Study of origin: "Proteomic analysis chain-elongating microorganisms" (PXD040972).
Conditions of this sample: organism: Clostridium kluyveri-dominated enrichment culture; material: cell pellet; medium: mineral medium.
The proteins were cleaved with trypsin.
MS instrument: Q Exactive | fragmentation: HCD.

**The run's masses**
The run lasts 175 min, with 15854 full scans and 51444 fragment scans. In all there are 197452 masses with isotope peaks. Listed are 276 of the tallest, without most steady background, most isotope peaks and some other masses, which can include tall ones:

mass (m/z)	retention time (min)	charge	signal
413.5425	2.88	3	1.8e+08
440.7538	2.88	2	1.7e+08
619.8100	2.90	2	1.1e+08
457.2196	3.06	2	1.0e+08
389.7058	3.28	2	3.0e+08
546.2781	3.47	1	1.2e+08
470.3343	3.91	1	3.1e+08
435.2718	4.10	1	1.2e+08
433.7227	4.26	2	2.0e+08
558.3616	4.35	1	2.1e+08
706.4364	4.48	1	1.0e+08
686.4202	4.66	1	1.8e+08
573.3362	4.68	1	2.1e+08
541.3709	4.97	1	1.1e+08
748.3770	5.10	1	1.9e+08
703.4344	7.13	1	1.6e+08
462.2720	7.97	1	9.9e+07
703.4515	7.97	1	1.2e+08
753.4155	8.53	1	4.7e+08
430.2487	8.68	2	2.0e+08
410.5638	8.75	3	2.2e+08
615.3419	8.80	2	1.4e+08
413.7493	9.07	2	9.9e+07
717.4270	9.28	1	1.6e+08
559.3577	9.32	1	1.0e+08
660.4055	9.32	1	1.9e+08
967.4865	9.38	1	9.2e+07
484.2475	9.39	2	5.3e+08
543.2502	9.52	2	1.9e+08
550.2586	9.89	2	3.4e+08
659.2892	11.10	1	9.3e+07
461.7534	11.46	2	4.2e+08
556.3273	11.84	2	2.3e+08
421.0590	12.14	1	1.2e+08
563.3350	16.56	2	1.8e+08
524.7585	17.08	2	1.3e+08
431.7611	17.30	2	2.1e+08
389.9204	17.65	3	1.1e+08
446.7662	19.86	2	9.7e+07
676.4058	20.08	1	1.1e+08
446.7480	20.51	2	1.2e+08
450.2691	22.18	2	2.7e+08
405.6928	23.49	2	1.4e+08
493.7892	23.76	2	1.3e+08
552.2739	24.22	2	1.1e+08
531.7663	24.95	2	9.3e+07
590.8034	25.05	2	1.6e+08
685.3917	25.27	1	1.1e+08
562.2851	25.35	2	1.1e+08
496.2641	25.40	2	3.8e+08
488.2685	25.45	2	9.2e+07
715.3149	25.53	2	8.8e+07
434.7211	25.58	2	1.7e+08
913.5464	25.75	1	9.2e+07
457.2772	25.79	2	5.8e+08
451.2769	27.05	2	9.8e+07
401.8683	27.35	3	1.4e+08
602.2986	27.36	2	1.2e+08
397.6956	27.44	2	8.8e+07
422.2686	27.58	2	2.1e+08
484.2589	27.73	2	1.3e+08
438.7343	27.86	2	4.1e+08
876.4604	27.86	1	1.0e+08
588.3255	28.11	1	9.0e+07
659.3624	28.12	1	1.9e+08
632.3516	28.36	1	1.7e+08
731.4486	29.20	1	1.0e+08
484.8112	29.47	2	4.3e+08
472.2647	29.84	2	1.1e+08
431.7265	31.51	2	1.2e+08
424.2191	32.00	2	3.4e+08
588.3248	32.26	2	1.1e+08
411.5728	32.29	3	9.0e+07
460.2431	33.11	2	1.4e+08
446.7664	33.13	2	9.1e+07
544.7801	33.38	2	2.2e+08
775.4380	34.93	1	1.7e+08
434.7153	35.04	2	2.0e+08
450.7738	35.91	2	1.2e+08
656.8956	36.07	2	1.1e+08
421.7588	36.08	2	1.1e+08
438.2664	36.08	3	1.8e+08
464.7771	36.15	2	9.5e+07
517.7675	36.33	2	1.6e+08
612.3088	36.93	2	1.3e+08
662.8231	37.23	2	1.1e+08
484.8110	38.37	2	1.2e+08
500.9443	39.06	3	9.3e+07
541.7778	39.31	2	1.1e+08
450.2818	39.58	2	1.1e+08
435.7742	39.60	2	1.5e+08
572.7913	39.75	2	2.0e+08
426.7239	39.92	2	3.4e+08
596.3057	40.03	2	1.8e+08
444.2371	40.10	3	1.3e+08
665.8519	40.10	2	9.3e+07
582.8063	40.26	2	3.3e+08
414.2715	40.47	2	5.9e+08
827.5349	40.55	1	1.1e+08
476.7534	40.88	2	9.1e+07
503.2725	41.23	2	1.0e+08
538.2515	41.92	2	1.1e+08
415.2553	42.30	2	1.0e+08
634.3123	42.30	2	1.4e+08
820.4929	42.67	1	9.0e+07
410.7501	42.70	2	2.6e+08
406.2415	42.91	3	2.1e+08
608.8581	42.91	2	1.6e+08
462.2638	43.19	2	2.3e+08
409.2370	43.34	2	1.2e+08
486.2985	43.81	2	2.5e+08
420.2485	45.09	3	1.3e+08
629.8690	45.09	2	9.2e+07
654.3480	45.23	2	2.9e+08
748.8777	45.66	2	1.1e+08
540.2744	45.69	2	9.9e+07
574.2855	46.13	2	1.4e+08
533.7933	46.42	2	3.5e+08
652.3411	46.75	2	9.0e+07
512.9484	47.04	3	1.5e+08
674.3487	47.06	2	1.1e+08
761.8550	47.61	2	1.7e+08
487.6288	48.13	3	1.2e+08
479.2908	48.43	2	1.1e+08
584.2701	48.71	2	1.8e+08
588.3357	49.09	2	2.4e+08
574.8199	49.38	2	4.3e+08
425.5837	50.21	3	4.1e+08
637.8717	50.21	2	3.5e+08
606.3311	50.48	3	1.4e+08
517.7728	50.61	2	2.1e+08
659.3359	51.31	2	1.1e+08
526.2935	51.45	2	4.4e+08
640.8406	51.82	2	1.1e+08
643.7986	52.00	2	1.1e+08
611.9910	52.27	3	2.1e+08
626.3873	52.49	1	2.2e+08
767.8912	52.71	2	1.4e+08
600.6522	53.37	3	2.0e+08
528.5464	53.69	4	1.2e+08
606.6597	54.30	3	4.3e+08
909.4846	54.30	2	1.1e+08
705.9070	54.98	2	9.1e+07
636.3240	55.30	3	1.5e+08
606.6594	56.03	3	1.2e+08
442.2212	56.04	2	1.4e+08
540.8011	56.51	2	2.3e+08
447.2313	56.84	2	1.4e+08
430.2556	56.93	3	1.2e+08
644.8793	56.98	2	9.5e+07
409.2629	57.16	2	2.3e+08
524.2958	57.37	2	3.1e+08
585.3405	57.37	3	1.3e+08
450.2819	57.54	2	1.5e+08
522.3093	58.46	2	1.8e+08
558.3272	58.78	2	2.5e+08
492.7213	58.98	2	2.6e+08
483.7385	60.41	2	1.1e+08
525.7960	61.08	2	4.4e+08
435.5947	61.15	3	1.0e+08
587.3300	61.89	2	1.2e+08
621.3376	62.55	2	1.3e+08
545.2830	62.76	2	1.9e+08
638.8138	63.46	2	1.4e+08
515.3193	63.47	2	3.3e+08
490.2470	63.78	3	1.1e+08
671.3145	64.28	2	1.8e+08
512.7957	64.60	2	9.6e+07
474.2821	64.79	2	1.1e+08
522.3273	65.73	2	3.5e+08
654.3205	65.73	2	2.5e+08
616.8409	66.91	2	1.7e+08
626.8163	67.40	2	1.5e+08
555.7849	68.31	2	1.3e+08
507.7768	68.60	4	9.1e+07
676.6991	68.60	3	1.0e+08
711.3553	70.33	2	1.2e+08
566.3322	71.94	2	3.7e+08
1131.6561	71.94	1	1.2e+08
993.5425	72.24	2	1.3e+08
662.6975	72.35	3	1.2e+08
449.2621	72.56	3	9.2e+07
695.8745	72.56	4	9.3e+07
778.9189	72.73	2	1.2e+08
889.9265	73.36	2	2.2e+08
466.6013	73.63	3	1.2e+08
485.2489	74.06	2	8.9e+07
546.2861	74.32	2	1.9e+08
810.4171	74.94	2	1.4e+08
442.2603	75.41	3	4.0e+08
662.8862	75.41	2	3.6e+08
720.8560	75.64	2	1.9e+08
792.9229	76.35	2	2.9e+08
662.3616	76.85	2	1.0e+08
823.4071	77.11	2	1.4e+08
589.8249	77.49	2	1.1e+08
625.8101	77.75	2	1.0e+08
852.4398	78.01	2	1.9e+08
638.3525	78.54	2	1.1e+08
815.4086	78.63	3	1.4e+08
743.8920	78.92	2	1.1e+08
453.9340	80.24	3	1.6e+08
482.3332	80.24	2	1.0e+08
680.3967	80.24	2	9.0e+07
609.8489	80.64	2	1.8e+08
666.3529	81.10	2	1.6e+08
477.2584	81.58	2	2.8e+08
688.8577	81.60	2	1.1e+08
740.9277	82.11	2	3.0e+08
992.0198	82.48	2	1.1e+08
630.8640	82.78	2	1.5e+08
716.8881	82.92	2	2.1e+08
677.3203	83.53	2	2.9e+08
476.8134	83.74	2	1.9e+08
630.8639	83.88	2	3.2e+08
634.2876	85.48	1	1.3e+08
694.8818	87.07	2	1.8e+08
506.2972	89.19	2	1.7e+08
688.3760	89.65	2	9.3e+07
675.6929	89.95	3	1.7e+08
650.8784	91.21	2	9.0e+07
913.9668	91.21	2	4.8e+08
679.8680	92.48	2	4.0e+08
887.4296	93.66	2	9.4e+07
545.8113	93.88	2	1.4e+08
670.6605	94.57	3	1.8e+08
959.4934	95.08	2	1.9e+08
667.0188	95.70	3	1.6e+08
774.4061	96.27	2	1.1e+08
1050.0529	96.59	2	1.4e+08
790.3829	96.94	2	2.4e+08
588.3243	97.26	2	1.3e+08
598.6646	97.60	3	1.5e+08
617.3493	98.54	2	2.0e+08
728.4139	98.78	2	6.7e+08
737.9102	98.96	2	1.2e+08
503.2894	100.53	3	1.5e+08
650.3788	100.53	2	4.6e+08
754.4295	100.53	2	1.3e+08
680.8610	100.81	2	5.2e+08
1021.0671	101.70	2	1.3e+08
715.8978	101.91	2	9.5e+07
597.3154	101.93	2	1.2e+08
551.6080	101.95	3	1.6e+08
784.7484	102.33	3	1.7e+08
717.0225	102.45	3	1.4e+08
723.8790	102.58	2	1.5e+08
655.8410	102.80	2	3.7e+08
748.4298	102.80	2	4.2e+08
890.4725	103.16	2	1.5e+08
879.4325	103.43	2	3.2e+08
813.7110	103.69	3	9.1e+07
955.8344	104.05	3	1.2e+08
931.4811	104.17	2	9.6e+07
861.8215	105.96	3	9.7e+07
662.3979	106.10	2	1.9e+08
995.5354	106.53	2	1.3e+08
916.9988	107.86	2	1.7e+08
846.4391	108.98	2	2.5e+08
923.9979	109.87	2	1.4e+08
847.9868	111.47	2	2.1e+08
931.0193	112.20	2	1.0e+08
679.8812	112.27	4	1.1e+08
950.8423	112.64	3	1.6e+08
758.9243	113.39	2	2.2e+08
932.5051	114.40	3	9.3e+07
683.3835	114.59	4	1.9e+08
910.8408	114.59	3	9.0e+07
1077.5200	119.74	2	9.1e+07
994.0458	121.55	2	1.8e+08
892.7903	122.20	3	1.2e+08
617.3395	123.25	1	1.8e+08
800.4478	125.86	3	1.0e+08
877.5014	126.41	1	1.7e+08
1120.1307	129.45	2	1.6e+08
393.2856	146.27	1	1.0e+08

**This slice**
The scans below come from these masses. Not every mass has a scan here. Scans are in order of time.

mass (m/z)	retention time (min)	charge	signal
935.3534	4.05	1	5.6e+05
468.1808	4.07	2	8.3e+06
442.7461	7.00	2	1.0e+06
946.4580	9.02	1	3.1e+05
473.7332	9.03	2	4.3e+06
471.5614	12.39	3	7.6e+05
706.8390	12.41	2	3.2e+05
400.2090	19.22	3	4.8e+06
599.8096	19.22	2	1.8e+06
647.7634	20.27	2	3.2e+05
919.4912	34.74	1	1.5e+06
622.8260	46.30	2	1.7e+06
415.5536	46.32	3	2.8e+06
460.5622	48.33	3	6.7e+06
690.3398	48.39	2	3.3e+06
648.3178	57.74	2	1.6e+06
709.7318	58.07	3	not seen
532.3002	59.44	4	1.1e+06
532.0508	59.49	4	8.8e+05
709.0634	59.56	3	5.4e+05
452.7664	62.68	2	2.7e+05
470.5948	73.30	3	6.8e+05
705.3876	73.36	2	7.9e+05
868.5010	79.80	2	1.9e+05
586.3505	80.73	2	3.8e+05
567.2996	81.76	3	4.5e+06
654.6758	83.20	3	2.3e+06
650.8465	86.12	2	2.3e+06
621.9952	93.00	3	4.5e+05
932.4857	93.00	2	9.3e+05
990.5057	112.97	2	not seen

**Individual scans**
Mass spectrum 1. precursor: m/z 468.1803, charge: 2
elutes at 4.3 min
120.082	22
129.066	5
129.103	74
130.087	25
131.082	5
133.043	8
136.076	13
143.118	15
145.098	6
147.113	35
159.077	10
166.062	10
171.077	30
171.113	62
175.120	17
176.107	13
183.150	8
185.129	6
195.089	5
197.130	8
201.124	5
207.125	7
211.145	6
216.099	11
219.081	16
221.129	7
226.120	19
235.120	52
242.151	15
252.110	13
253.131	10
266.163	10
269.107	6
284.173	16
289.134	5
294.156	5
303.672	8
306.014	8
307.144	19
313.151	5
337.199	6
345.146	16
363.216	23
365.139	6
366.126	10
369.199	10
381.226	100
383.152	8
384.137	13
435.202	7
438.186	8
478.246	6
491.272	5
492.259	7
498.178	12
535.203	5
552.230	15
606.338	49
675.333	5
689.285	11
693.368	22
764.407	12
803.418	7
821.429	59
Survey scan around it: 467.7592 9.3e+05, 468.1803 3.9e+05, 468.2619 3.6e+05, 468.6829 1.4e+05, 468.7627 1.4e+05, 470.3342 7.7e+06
Top candidate: DMHNMC[+57.0215]K (confident, 99%)
Annotation:
y1-H2O+	129.10
y1-NH3+	130.09
Imm-C(cam)	133.04
y1+	147.11
a2+	219.08
y2-H2O+	289.13
y2+	307.14
y5++	345.15
b3-H2O+	366.13
b3+	384.14
y3+	438.19
b4+	498.18
y4-NH3+	535.20
y4+	552.23
y5+	689.29
Looks chimeric with: IGASPQPHK (2+, m/z 467.76): b2+ 171.11, b3+ 242.15, y2+ 284.17, y3+ 381.23, y5+ 606.34, y6+ 693.37, y7+ 764.41, y8+ 821.43

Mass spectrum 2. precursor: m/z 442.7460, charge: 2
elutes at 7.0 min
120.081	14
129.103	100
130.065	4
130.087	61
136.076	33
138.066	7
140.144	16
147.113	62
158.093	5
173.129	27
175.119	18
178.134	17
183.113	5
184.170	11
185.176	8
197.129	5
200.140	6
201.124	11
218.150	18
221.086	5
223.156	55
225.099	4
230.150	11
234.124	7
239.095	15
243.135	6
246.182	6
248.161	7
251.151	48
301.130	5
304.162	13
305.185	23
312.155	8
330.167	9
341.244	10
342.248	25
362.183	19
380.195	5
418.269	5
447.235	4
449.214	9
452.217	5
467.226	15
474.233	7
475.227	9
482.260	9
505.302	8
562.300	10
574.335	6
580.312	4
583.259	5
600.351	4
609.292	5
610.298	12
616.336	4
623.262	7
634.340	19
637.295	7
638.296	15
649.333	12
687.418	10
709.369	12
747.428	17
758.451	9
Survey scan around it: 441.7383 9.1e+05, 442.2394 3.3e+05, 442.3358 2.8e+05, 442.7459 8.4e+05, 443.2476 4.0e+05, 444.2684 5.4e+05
Top candidate: HLESISAK (confident, 99%)
Annotation:
y1-H2O+	129.10
y1-NH3+	130.09
y1+	147.11
y2-H2O+	200.14
y2-NH3+	201.12
y2+	218.15
a2+	223.16
internal LE	243.14
b2+	251.15
y3+	305.19
internal LES-H2O	312.16
internal LES	330.17
b3-H2O+	362.18
b3+	380.20
y4+	418.27
b4-H2O+	449.21
b4+	467.23
y5+	505.30
b5-H2O+	562.30
b5+	580.31
y6-H2O+	616.34
y6+	634.34
b6-H2O+	649.33
y7+	747.43

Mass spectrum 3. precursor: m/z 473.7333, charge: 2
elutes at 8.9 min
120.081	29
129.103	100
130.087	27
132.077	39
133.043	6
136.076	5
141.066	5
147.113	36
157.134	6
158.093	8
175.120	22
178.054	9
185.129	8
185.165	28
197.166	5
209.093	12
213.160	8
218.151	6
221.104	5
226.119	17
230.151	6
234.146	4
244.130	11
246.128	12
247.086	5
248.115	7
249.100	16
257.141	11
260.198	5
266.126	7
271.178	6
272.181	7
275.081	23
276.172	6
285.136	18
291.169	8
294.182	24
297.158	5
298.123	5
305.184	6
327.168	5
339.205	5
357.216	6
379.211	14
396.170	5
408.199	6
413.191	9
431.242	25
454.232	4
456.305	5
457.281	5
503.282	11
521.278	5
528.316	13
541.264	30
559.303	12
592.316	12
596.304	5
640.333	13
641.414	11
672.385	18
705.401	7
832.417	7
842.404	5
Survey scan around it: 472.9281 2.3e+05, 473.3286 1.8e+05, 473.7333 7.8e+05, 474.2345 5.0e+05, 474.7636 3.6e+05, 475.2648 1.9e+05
Top candidate: NC[+57.0215]IQHFK (confident, 99%)
Annotation:
Imm-F	120.08
y1-H2O+	129.10
y1-NH3+	130.09
Imm-C(cam)	133.04
y1+	147.11
a2+	247.09
b2+	275.08
y2-H2O+	276.17
y2+	294.18
internal IQH	379.21
y6-NH3++	408.20
y3+	431.24
y4+	559.30
y5+	672.39
y6+	832.42

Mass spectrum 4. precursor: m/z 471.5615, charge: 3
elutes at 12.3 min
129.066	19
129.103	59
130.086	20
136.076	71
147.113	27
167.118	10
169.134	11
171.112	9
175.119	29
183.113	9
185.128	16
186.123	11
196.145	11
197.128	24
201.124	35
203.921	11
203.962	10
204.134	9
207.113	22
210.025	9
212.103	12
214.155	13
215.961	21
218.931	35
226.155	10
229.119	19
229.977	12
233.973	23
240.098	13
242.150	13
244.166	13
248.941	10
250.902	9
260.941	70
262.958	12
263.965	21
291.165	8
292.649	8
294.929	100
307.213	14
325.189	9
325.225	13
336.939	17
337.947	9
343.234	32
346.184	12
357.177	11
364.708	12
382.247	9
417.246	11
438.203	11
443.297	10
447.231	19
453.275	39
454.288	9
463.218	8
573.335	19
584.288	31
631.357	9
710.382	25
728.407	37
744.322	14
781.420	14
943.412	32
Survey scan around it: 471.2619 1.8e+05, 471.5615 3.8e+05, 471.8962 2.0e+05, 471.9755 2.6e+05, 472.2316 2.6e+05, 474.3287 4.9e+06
Top candidate: VEQIGAAC[+57.0215]HTGNR (confident, 99%)
Annotation:
y1+	175.12
a2+	201.12
b2+	229.12
y5++	292.65
y3+	346.18
b3+	357.18
y4+	447.23
y5+	584.29
y6+	744.32
y9+	943.41

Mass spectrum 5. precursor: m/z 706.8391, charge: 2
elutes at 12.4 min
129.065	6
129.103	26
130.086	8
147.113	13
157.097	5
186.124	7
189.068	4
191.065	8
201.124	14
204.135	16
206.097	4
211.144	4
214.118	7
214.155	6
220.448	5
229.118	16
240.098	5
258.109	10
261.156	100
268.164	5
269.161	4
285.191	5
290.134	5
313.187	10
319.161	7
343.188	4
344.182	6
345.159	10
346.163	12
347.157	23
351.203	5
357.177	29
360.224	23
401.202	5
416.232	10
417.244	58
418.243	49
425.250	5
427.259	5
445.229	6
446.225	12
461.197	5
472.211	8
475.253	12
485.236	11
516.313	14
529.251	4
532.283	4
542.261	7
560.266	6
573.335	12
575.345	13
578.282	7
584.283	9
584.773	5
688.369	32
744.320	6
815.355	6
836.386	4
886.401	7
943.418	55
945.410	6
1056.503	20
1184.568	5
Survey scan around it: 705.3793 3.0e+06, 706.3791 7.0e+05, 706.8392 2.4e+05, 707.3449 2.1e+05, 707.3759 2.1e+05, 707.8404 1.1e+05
The same neutral mass as scan 4, at another charge and at about the same time. The peaks in common include that scan's b2+, b3+, y5+, y6+ and y9+.
Top candidate: VEQIGAAC[+57.0215]HTGNR (confident, 99%)
Annotation:
a2+	201.12
b2+	229.12
internal IGAA	313.19
b3+	357.18
y9++	472.21
y5+	584.28
y6+	744.32
y7+	815.36
y8+	886.40
y9+	943.42
y10+	1056.50
y11+	1184.57

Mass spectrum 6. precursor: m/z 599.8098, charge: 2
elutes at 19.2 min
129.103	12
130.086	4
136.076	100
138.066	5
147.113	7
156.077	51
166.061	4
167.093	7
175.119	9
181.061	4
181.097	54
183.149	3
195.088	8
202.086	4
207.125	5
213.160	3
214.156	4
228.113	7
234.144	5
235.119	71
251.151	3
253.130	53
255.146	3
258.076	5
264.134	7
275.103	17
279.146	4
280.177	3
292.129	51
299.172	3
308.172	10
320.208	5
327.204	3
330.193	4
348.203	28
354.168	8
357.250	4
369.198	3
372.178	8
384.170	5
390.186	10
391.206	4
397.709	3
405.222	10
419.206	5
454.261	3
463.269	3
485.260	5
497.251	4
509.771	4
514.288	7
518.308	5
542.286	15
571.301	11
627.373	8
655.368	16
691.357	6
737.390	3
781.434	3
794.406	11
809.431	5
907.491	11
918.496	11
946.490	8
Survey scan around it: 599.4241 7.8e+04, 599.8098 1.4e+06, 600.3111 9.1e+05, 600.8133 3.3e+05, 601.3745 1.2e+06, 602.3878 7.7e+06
Top candidate: YQIGHPLHPH (confident, 99%)
Annotation:
Imm-Y	136.08
y1-H2O+	138.07
y1+	156.08
internal GH-CO	167.09
internal GH	195.09
y2-H2O+	235.12
internal LH	251.15
y2+	253.13
a2+	264.13
b2-NH3+	275.10
b2+	292.13
internal QIG	299.17
internal IGH	308.17
internal HPL	348.20
y6++	369.20
y3-H2O+	372.18
y3+	390.19
y7++	397.71
b7++	405.22
y4-H2O+	485.26
y9-NH3++	509.77
y6+	737.39
a7+	781.43
y7+	794.41
b7+	809.43
y8+	907.49
a8+	918.50
b8+	946.49

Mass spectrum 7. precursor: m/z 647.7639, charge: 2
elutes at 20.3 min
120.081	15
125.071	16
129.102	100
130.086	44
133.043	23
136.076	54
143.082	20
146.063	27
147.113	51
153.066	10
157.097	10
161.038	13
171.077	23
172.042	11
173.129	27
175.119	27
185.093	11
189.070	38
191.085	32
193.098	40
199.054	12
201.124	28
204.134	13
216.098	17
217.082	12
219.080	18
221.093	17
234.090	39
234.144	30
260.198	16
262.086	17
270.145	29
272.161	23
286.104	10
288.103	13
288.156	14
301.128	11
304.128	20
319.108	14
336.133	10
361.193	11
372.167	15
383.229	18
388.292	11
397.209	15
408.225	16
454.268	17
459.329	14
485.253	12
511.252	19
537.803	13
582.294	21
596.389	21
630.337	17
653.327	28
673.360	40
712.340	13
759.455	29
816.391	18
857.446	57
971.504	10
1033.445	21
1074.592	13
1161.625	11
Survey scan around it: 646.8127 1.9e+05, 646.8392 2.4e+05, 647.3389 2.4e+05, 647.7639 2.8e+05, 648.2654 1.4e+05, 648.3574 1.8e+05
Top candidate: C[+57.0215]TGC[+57.0215]YAANYSK (confident, 99%)
Annotation:
y1-H2O+	129.10
y1-NH3+	130.09
a1+	133.04
Imm-Y	136.08
y1+	147.11
a2+	234.09
y2+	234.14
b2+	262.09
b3+	319.11
y3+	397.21
y4+	511.25
y5+	582.29
y6+	653.33
y7+	816.39
y9+	1033.45

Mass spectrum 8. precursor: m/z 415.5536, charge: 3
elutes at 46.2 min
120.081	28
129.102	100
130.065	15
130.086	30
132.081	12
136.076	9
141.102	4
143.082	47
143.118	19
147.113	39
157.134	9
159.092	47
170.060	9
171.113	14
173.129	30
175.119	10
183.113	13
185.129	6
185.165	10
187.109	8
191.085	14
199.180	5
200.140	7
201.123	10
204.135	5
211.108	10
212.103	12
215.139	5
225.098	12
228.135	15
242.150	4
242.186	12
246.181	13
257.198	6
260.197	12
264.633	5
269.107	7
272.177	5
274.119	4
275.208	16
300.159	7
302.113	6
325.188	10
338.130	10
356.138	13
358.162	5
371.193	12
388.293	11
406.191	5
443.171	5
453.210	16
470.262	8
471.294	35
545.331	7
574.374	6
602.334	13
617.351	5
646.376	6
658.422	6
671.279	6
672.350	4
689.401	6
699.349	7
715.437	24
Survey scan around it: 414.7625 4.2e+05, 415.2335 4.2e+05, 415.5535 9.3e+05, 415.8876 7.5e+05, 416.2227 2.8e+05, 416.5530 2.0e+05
Top candidate: SMHSLDWLKK (leaning, 70%) / SMHSLDWIKK (doubtful, 30%)
Annotation for the first candidate:
y1-H2O+	129.10
y1-NH3+	130.09
y1+	147.11
Imm-W	159.09
a2+	191.09
y2-H2O+	257.20
y2+	275.21
b3-H2O+	338.13
b3+	356.14
y3+	388.29
b4+	443.17
internal HSLD	453.21
y4+	574.37
b6+	671.28
y5+	689.40

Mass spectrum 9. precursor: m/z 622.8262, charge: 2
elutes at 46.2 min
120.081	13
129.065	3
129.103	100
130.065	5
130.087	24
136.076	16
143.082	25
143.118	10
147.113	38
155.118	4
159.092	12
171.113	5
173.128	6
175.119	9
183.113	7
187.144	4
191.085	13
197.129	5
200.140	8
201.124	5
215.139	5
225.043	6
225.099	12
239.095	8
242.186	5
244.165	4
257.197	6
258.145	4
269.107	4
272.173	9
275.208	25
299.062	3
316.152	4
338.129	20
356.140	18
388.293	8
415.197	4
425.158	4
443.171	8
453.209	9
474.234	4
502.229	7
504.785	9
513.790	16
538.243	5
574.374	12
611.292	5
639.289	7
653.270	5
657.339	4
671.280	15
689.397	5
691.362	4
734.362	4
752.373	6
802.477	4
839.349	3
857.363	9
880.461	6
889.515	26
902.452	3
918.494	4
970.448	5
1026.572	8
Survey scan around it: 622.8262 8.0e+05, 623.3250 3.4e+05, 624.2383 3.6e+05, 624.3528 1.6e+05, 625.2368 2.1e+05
Top candidate: SMHSLDWLKK (leaning, 70%) / SMHSLDWIKK (doubtful, 30%)
Annotation for the first candidate:
y1-H2O+	129.10
y1-NH3+	130.09
y1+	147.11
Imm-W	159.09
internal SL-CO	173.13
internal SL-H2O	183.11
a2+	191.09
internal SL	201.12
internal HS	225.10
internal LK	242.19
y2-H2O+	257.20
internal MH	269.11
y2+	275.21
internal SLD	316.15
b3-H2O+	338.13
b3+	356.14
y3+	388.29
internal LDW	415.20
b4-H2O+	425.16
b4+	443.17
internal HSLD	453.21
internal SLDW	502.23
y8-H2O++	504.79
y8++	513.79
b5-H2O+	538.24
y4+	574.37
b6-H2O+	653.27
b6+	671.28
y5+	689.40
y6+	802.48
b7-H2O+	839.35
b7+	857.36
y7+	889.52
b8+	970.45
y8+	1026.57

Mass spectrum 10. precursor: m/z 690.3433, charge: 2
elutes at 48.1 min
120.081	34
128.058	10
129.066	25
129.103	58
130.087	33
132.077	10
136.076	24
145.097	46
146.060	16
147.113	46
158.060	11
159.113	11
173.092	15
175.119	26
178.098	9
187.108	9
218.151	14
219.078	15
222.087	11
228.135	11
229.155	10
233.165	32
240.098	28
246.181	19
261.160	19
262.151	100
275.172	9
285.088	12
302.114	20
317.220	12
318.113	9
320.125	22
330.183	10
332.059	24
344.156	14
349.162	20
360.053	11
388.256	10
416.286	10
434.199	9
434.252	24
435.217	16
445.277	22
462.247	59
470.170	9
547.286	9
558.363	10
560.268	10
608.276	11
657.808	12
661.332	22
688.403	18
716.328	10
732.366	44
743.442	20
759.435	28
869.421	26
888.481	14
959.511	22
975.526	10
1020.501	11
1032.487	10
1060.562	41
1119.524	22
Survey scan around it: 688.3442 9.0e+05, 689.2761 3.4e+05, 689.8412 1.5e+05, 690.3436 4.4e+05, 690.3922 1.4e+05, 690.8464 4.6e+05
Top candidate: LFSYHANIGDSR (fairly confident, 90%)
Annotation:
Imm-F	120.08
Imm-Y	136.08
y1+	175.12
a2+	233.17
b2+	261.16
y2+	262.15
b3-H2O+	330.18
y4+	434.20
y8++	435.22
y5+	547.29
y10++	560.27
y6+	661.33
y7+	732.37
y8+	869.42
y9+	1032.49
y10+	1119.52

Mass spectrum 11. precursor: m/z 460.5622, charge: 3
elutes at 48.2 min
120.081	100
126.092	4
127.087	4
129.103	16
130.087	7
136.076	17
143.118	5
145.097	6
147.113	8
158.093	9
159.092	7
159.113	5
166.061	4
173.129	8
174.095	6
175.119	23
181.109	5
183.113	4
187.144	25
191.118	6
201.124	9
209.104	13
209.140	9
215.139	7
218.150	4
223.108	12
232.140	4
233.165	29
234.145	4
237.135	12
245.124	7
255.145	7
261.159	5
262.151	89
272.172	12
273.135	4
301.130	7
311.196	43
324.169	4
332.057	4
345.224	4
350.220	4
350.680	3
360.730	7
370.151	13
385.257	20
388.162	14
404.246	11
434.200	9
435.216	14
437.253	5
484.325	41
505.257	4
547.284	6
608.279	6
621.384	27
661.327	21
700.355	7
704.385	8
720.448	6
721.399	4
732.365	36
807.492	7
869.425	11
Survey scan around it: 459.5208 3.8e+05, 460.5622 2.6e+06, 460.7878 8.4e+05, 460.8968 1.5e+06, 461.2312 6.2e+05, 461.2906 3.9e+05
The same neutral mass as scan 10, in a different charge state and at about the same time. The peaks in common include that scan's y1+, y2+, y4+, y5+, y6+, y7+, y8+ and y8++.
Top candidate: LFSYHANIGDSR (confident, 99%)
Annotation:
Imm-F	120.08
Imm-Y	136.08
y1-NH3+	158.09
y1+	175.12
internal HA-CO	181.11
internal HA	209.10
a2+	233.17
y2-NH3+	245.12
b2+	261.16
y2+	262.15
internal YH-CO	273.14
internal YH	301.13
internal SYH-H2O	370.15
internal SYH	388.16
y4+	434.20
y8++	435.22
y5+	547.28
y6+	661.33
y7+	732.37
y8+	869.43

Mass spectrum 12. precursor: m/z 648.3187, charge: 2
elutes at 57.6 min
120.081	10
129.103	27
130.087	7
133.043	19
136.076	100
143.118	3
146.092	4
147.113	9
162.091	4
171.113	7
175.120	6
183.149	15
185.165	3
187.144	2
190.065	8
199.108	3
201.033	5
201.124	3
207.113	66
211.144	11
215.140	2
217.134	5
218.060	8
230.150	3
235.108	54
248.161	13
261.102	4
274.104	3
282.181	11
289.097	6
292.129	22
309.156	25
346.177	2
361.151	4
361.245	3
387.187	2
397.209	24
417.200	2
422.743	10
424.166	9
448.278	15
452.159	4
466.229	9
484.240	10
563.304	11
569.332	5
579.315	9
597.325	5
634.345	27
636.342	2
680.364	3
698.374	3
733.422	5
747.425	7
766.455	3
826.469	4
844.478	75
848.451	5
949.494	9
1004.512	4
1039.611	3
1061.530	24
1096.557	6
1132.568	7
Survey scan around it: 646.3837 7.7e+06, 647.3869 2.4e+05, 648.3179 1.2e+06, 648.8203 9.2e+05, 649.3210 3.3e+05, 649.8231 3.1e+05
Top candidate: YAGC[+57.0215]PLADSITK (confident, 99%)
Annotation:
y1-H2O+	129.10
y1-NH3+	130.09
Imm-C(cam)	133.04
Imm-Y	136.08
y1+	147.11
internal PL-CO	183.15
internal IT-CO	187.14
internal GC[+57.0215]-CO	190.07
internal SI	201.12
a2+	207.11
internal PL	211.14
internal IT	215.14
internal GC[+57.0215]	218.06
y2-H2O+	230.15
b2+	235.11
y2+	248.16
internal ADS	274.10
internal PLA	282.18
internal AGC[+57.0215]	289.10
b3+	292.13
y3+	361.25
internal LADS	387.19
internal PLAD	397.21
internal DSIT	417.20
y8++	422.74
a4+	424.17
y4+	448.28
b4+	452.16
internal PLADS	484.24
y5+	563.30
internal PLADSI	597.33
y6+	634.35
y7+	747.43
y8-H2O+	826.47
y8+	844.48
y9+	1004.51
y10+	1061.53
y11+	1132.57

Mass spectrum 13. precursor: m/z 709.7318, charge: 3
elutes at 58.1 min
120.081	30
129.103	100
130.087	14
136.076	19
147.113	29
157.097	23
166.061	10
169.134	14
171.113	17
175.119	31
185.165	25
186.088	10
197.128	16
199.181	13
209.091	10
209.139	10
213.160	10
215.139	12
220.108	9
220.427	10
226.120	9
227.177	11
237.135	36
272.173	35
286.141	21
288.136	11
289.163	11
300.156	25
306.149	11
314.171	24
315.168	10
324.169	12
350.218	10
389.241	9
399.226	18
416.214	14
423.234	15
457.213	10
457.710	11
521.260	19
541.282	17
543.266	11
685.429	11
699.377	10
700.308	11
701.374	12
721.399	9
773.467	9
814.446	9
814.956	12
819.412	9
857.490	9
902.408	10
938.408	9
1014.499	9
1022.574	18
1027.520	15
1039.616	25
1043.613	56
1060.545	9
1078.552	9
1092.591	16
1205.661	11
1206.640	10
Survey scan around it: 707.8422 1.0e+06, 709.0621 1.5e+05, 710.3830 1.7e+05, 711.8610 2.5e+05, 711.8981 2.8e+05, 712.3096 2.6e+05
Top candidate: VGELVSVHVIPRPHTDIEK selected as M+2 (confident, 99%)
Annotation:
a2+	129.10
y1-NH3+	130.09
y1+	147.11
b2+	157.10
b3+	286.14
internal GEL	300.16
internal SVH	324.17
internal HVI	350.22
y3+	389.24
b4+	399.23
internal VSVH	423.23
y12++	721.40
y14++	814.45
y9+	1092.59
y10+	1205.66

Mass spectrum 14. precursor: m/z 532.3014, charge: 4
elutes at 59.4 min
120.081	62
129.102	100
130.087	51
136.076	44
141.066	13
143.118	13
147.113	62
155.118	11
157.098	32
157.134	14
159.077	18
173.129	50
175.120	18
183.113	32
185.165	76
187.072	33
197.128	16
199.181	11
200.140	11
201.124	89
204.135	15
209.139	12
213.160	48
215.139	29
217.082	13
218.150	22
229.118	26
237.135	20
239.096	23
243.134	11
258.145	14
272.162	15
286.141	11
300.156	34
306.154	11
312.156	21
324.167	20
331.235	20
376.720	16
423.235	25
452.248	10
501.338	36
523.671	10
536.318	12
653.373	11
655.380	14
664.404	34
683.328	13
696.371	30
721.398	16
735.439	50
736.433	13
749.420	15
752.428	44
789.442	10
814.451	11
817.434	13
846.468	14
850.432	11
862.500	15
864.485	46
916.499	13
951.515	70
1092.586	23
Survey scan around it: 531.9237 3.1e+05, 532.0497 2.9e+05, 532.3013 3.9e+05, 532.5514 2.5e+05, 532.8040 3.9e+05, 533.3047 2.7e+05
Top candidate: VGELVSVHVIPRPHTDIEK selected as M+1 (fairly confident, 90%)
Annotation:
a2+	129.10
y1-NH3+	130.09
y1+	147.11
b2+	157.10
a3+	258.15
b3+	286.14
internal GEL	300.16
internal SVH-H2O	306.15
internal SVH	324.17
internal VSVH	423.24
y12++	721.40
b14-NH3++	752.43
y14++	814.45
y9+	1092.59

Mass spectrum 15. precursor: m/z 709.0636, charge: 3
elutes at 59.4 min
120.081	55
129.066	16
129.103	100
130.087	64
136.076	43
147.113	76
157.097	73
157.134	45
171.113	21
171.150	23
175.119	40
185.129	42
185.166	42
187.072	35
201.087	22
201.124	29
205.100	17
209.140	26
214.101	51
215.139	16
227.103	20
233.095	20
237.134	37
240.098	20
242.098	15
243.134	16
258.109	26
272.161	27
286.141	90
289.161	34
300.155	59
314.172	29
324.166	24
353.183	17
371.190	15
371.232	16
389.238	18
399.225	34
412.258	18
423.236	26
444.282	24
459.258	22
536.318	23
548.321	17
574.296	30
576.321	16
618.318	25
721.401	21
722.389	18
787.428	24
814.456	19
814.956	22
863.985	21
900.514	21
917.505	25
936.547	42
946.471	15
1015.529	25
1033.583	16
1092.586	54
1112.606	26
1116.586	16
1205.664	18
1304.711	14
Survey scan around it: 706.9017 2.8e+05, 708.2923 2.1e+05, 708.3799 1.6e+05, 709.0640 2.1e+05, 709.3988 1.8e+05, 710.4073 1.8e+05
Top candidate: VGELVSVHVIPRPHTDIEK (confident, 99%)
Annotation:
a2+	129.10
y1-NH3+	130.09
y1+	147.11
b2+	157.10
b3+	286.14
internal GEL	300.16
internal SVH	324.17
y3-H2O+	371.23
y3+	389.24
b4+	399.23
internal VSVH	423.24
y12++	721.40
y14++	814.46
y14++ iso1	814.96
y15++	863.99
y9+	1092.59
y10+	1205.66

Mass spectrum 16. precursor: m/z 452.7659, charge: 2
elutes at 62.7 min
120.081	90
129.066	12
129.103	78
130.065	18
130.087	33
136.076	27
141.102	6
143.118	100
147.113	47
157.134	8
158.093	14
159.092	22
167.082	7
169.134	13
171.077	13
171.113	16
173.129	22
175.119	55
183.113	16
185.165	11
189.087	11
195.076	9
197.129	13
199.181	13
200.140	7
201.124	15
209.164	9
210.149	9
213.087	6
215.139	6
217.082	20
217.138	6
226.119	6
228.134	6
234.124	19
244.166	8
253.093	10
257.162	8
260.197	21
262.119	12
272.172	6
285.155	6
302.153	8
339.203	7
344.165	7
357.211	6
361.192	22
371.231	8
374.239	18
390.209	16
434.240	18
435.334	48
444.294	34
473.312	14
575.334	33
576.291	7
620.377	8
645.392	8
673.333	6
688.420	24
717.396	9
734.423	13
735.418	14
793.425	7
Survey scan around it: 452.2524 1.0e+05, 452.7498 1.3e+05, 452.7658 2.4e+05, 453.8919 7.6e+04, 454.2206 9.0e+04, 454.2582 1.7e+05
Top candidate: GINFVNLK (fairly confident, 95%)
Annotation:
Imm-F	120.08
y1-H2O+	129.10
y1-NH3+	130.09
a2+	143.12
y1+	147.11
b2+	171.11
a3+	257.16
y2+	260.20
b3+	285.16
y3-NH3+	357.21
y3+	374.24
y4+	473.31
y5+	620.38
y6-NH3+	717.40
y6+	734.42

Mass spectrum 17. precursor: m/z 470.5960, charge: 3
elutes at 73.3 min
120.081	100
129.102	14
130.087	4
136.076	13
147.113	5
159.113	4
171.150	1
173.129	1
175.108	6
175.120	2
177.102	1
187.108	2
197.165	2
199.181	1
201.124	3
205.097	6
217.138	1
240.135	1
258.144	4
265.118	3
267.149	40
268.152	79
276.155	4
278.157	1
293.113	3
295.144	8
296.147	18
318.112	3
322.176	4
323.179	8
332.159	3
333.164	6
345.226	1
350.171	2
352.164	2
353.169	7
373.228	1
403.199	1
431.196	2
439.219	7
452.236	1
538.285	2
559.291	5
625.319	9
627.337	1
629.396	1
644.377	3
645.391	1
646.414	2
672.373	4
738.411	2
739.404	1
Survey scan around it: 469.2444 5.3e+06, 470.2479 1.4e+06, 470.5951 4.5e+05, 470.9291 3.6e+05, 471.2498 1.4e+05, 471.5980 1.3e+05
Top candidate: KLMGEIISVYEK (fairly confident, 90%)
Annotation:
y1-H2O+	129.10
y1-NH3+	130.09
Imm-Y	136.08
y1+	147.11
y2-H2O+	258.14
y2+	276.16
a3+	345.23
b3+	373.23
y3+	439.22
y4+	538.29
b5+	559.29
y5+	625.32
a6+	644.38
b6+	672.37
y6+	738.41

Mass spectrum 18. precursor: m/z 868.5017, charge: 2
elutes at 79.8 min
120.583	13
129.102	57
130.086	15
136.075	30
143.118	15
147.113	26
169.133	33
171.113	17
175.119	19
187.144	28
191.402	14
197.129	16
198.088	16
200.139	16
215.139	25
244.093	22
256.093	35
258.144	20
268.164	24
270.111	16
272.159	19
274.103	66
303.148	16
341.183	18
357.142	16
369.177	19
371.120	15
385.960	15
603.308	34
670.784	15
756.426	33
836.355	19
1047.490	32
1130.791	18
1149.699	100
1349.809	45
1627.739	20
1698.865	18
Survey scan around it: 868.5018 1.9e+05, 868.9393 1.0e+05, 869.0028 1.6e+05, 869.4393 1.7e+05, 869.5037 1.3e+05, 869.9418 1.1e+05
Top candidate: no peptide assigned

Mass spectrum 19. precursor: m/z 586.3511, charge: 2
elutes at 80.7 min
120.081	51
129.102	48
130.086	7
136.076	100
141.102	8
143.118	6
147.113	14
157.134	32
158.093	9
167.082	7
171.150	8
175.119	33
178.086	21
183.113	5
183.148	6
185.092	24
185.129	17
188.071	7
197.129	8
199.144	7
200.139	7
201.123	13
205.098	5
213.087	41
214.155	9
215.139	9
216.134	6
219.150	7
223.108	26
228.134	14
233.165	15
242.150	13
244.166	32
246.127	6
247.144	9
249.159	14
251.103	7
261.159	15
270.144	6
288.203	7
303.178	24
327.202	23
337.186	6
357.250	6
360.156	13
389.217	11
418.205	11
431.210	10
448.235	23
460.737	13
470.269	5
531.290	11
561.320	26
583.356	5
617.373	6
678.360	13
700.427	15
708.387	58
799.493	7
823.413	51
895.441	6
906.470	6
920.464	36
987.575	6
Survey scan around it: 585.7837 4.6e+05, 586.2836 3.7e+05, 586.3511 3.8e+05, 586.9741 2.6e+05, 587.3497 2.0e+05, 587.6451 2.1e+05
Top candidate: ALTSVITELPK (fairly confident, 90%)
Annotation:
y1-H2O+	129.10
y1-NH3+	130.09
y1+	147.11
a2+	157.13
b2+	185.13
y2+	244.17
y3+	357.25
y6+	700.43
y7+	799.49
y9+	987.58

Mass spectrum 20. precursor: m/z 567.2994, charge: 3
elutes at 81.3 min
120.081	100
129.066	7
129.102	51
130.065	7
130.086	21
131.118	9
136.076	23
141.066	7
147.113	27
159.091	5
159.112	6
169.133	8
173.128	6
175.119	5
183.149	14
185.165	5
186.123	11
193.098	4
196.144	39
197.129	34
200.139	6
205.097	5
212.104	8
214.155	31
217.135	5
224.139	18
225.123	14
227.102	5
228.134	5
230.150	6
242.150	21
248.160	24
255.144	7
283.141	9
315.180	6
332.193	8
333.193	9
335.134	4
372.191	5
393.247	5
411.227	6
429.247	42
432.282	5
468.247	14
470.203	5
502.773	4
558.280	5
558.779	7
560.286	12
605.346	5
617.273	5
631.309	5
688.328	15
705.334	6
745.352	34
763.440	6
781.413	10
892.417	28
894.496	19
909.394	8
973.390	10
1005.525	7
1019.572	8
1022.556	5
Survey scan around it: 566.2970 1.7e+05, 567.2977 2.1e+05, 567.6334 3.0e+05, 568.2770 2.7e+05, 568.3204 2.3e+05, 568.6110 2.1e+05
Top candidate: LKNWEELNIMPGGAK (fairly confident, 90%)
Annotation:
y1-H2O+	129.10
y1-NH3+	130.09
y1+	147.11
Imm-W	159.09
y2-H2O+	200.14
y4+	332.19
y5+	429.25
y6+	560.29

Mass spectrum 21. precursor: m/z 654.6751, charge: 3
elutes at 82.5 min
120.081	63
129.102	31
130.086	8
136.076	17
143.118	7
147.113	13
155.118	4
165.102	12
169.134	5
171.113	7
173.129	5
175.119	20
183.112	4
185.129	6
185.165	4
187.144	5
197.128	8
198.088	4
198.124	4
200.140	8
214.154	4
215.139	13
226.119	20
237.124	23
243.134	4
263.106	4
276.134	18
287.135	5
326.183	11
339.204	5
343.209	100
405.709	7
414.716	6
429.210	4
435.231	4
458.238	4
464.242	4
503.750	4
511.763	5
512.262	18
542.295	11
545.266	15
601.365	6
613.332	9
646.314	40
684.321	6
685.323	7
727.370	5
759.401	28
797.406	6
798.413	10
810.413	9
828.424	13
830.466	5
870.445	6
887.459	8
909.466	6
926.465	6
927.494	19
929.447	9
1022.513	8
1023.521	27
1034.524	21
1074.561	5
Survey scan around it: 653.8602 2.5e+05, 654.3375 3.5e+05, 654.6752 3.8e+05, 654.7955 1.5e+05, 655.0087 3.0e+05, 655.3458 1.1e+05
Top candidate: KN[+0.9840]GQIANTVFQITSDPAR selected as M+1 (leaning, 75%) / KNGQ[+0.9840]IANTVFQITSDPAR selected as M+1 (doubtful, 10%)
Annotation for the first candidate:
Imm-F	120.08
y1+	175.12
internal IA	185.13
internal IT-CO	187.14
internal IT-H2O	197.13
internal IT	215.14
b2-H2O+	226.12
internal FQ	276.13
internal ANT	287.14
y3-NH3+	326.18
y3+	343.21
b8-H2O++	405.71
b8++	414.72
b4+	429.21
y8-H2O++	435.23
y4+	458.24
b5+	542.30
y5+	545.27
b6+	613.33
y6+	646.31
b7+	727.37
y7+	759.40
b8-H2O+	810.41
b8+	828.42
y8+	887.46
b9+	927.49
y9+	1034.52
b10+	1074.56

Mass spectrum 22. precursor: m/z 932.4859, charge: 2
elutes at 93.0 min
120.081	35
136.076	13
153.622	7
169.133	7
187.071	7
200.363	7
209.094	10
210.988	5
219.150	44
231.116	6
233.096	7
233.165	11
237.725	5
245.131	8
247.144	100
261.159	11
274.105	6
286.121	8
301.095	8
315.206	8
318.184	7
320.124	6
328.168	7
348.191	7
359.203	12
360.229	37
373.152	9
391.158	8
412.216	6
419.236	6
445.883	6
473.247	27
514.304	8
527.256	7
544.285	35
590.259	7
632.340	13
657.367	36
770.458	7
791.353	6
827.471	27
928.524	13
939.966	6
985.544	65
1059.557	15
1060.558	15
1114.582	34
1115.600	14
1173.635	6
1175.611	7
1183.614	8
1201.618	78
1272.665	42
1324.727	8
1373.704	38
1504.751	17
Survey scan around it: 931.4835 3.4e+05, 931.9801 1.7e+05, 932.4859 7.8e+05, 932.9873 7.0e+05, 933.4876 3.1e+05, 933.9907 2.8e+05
Top candidate: VFIMTASEGTGIIAGGPSR (confident, 99%)
Annotation:
Imm-F	120.08
internal EG	187.07
a2+	219.15
internal MT	233.10
internal FI-CO	233.17
internal IM	245.13
b2+	247.14
internal FI	261.16
internal SEG	274.11
y3+	359.20
b3+	360.23
y5+	473.25
y6-NH3+	527.26
y6+	544.29
y7+	657.37
y8+	770.46
y9+	827.47
y10+	928.52
y11+	985.54
y12+	1114.58
y13-H2O+	1183.61
y13+	1201.62
y14+	1272.67
y15+	1373.70
y16+	1504.75

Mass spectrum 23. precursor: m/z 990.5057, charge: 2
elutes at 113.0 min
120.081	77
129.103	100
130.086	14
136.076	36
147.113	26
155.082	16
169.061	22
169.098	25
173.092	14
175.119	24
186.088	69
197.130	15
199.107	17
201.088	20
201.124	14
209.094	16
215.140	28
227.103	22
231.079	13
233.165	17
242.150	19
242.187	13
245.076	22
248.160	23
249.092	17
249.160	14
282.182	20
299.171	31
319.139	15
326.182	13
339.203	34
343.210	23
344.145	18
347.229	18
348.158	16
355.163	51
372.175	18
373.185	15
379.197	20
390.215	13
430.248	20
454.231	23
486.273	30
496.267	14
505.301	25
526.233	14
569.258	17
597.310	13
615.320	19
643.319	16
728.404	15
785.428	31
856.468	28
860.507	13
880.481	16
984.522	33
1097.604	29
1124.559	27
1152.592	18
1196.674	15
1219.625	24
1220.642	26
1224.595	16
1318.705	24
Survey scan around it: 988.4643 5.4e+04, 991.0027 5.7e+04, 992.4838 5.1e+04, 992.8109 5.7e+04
Top candidate: EAITM[+15.9949]VVNNMELLSAVTK selected as M+1 (leaning, 75%)
Annotation:
y1-H2O+	129.10
y1-NH3+	130.09
y1+	147.11
a2+	173.09
b2+	201.09
y2+	248.16
y3+	347.23
y5+	505.30
b6-H2O+	643.32
y8+	860.51
y11+	1219.63
y12+	1318.71

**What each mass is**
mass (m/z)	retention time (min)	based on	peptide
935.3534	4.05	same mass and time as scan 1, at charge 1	DMHNMC[+57.0215]K
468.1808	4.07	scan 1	DMHNMC[+57.0215]K
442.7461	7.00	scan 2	HLESISAK
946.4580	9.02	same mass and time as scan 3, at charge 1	NC[+57.0215]IQHFK
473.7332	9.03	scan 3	NC[+57.0215]IQHFK
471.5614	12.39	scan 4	VEQIGAAC[+57.0215]HTGNR
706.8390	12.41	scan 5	VEQIGAAC[+57.0215]HTGNR
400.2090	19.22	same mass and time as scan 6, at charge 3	YQIGHPLHPH
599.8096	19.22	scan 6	YQIGHPLHPH
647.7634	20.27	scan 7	C[+57.0215]TGC[+57.0215]YAANYSK
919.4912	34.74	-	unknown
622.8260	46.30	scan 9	SMHSLDWLKK (I or L uncertain)
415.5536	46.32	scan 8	SMHSLDWLKK (I or L uncertain)
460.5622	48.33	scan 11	LFSYHANIGDSR
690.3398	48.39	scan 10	LFSYHANIGDSR
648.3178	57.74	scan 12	YAGC[+57.0215]PLADSITK
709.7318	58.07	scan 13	VGELVSVHVIPRPHTDIEK selected as M+2
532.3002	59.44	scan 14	VGELVSVHVIPRPHTDIEK selected as M+1
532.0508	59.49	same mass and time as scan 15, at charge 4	VGELVSVHVIPRPHTDIEK
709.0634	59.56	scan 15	VGELVSVHVIPRPHTDIEK
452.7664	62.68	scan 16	GINFVNLK
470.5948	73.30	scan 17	KLMGEIISVYEK
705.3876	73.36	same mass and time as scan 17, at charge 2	KLMGEIISVYEK
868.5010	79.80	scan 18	unknown
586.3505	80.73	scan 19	ALTSVITELPK
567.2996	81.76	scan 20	LKNWEELNIMPGGAK
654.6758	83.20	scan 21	KN[+0.9840]GQIANTVFQITSDPAR selected as M+1 (uncertain)
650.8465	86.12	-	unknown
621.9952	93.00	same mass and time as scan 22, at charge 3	VFIMTASEGTGIIAGGPSR
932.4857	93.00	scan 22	VFIMTASEGTGIIAGGPSR
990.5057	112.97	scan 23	EAITM[+15.9949]VVNNMELLSAVTK selected as M+1 (uncertain)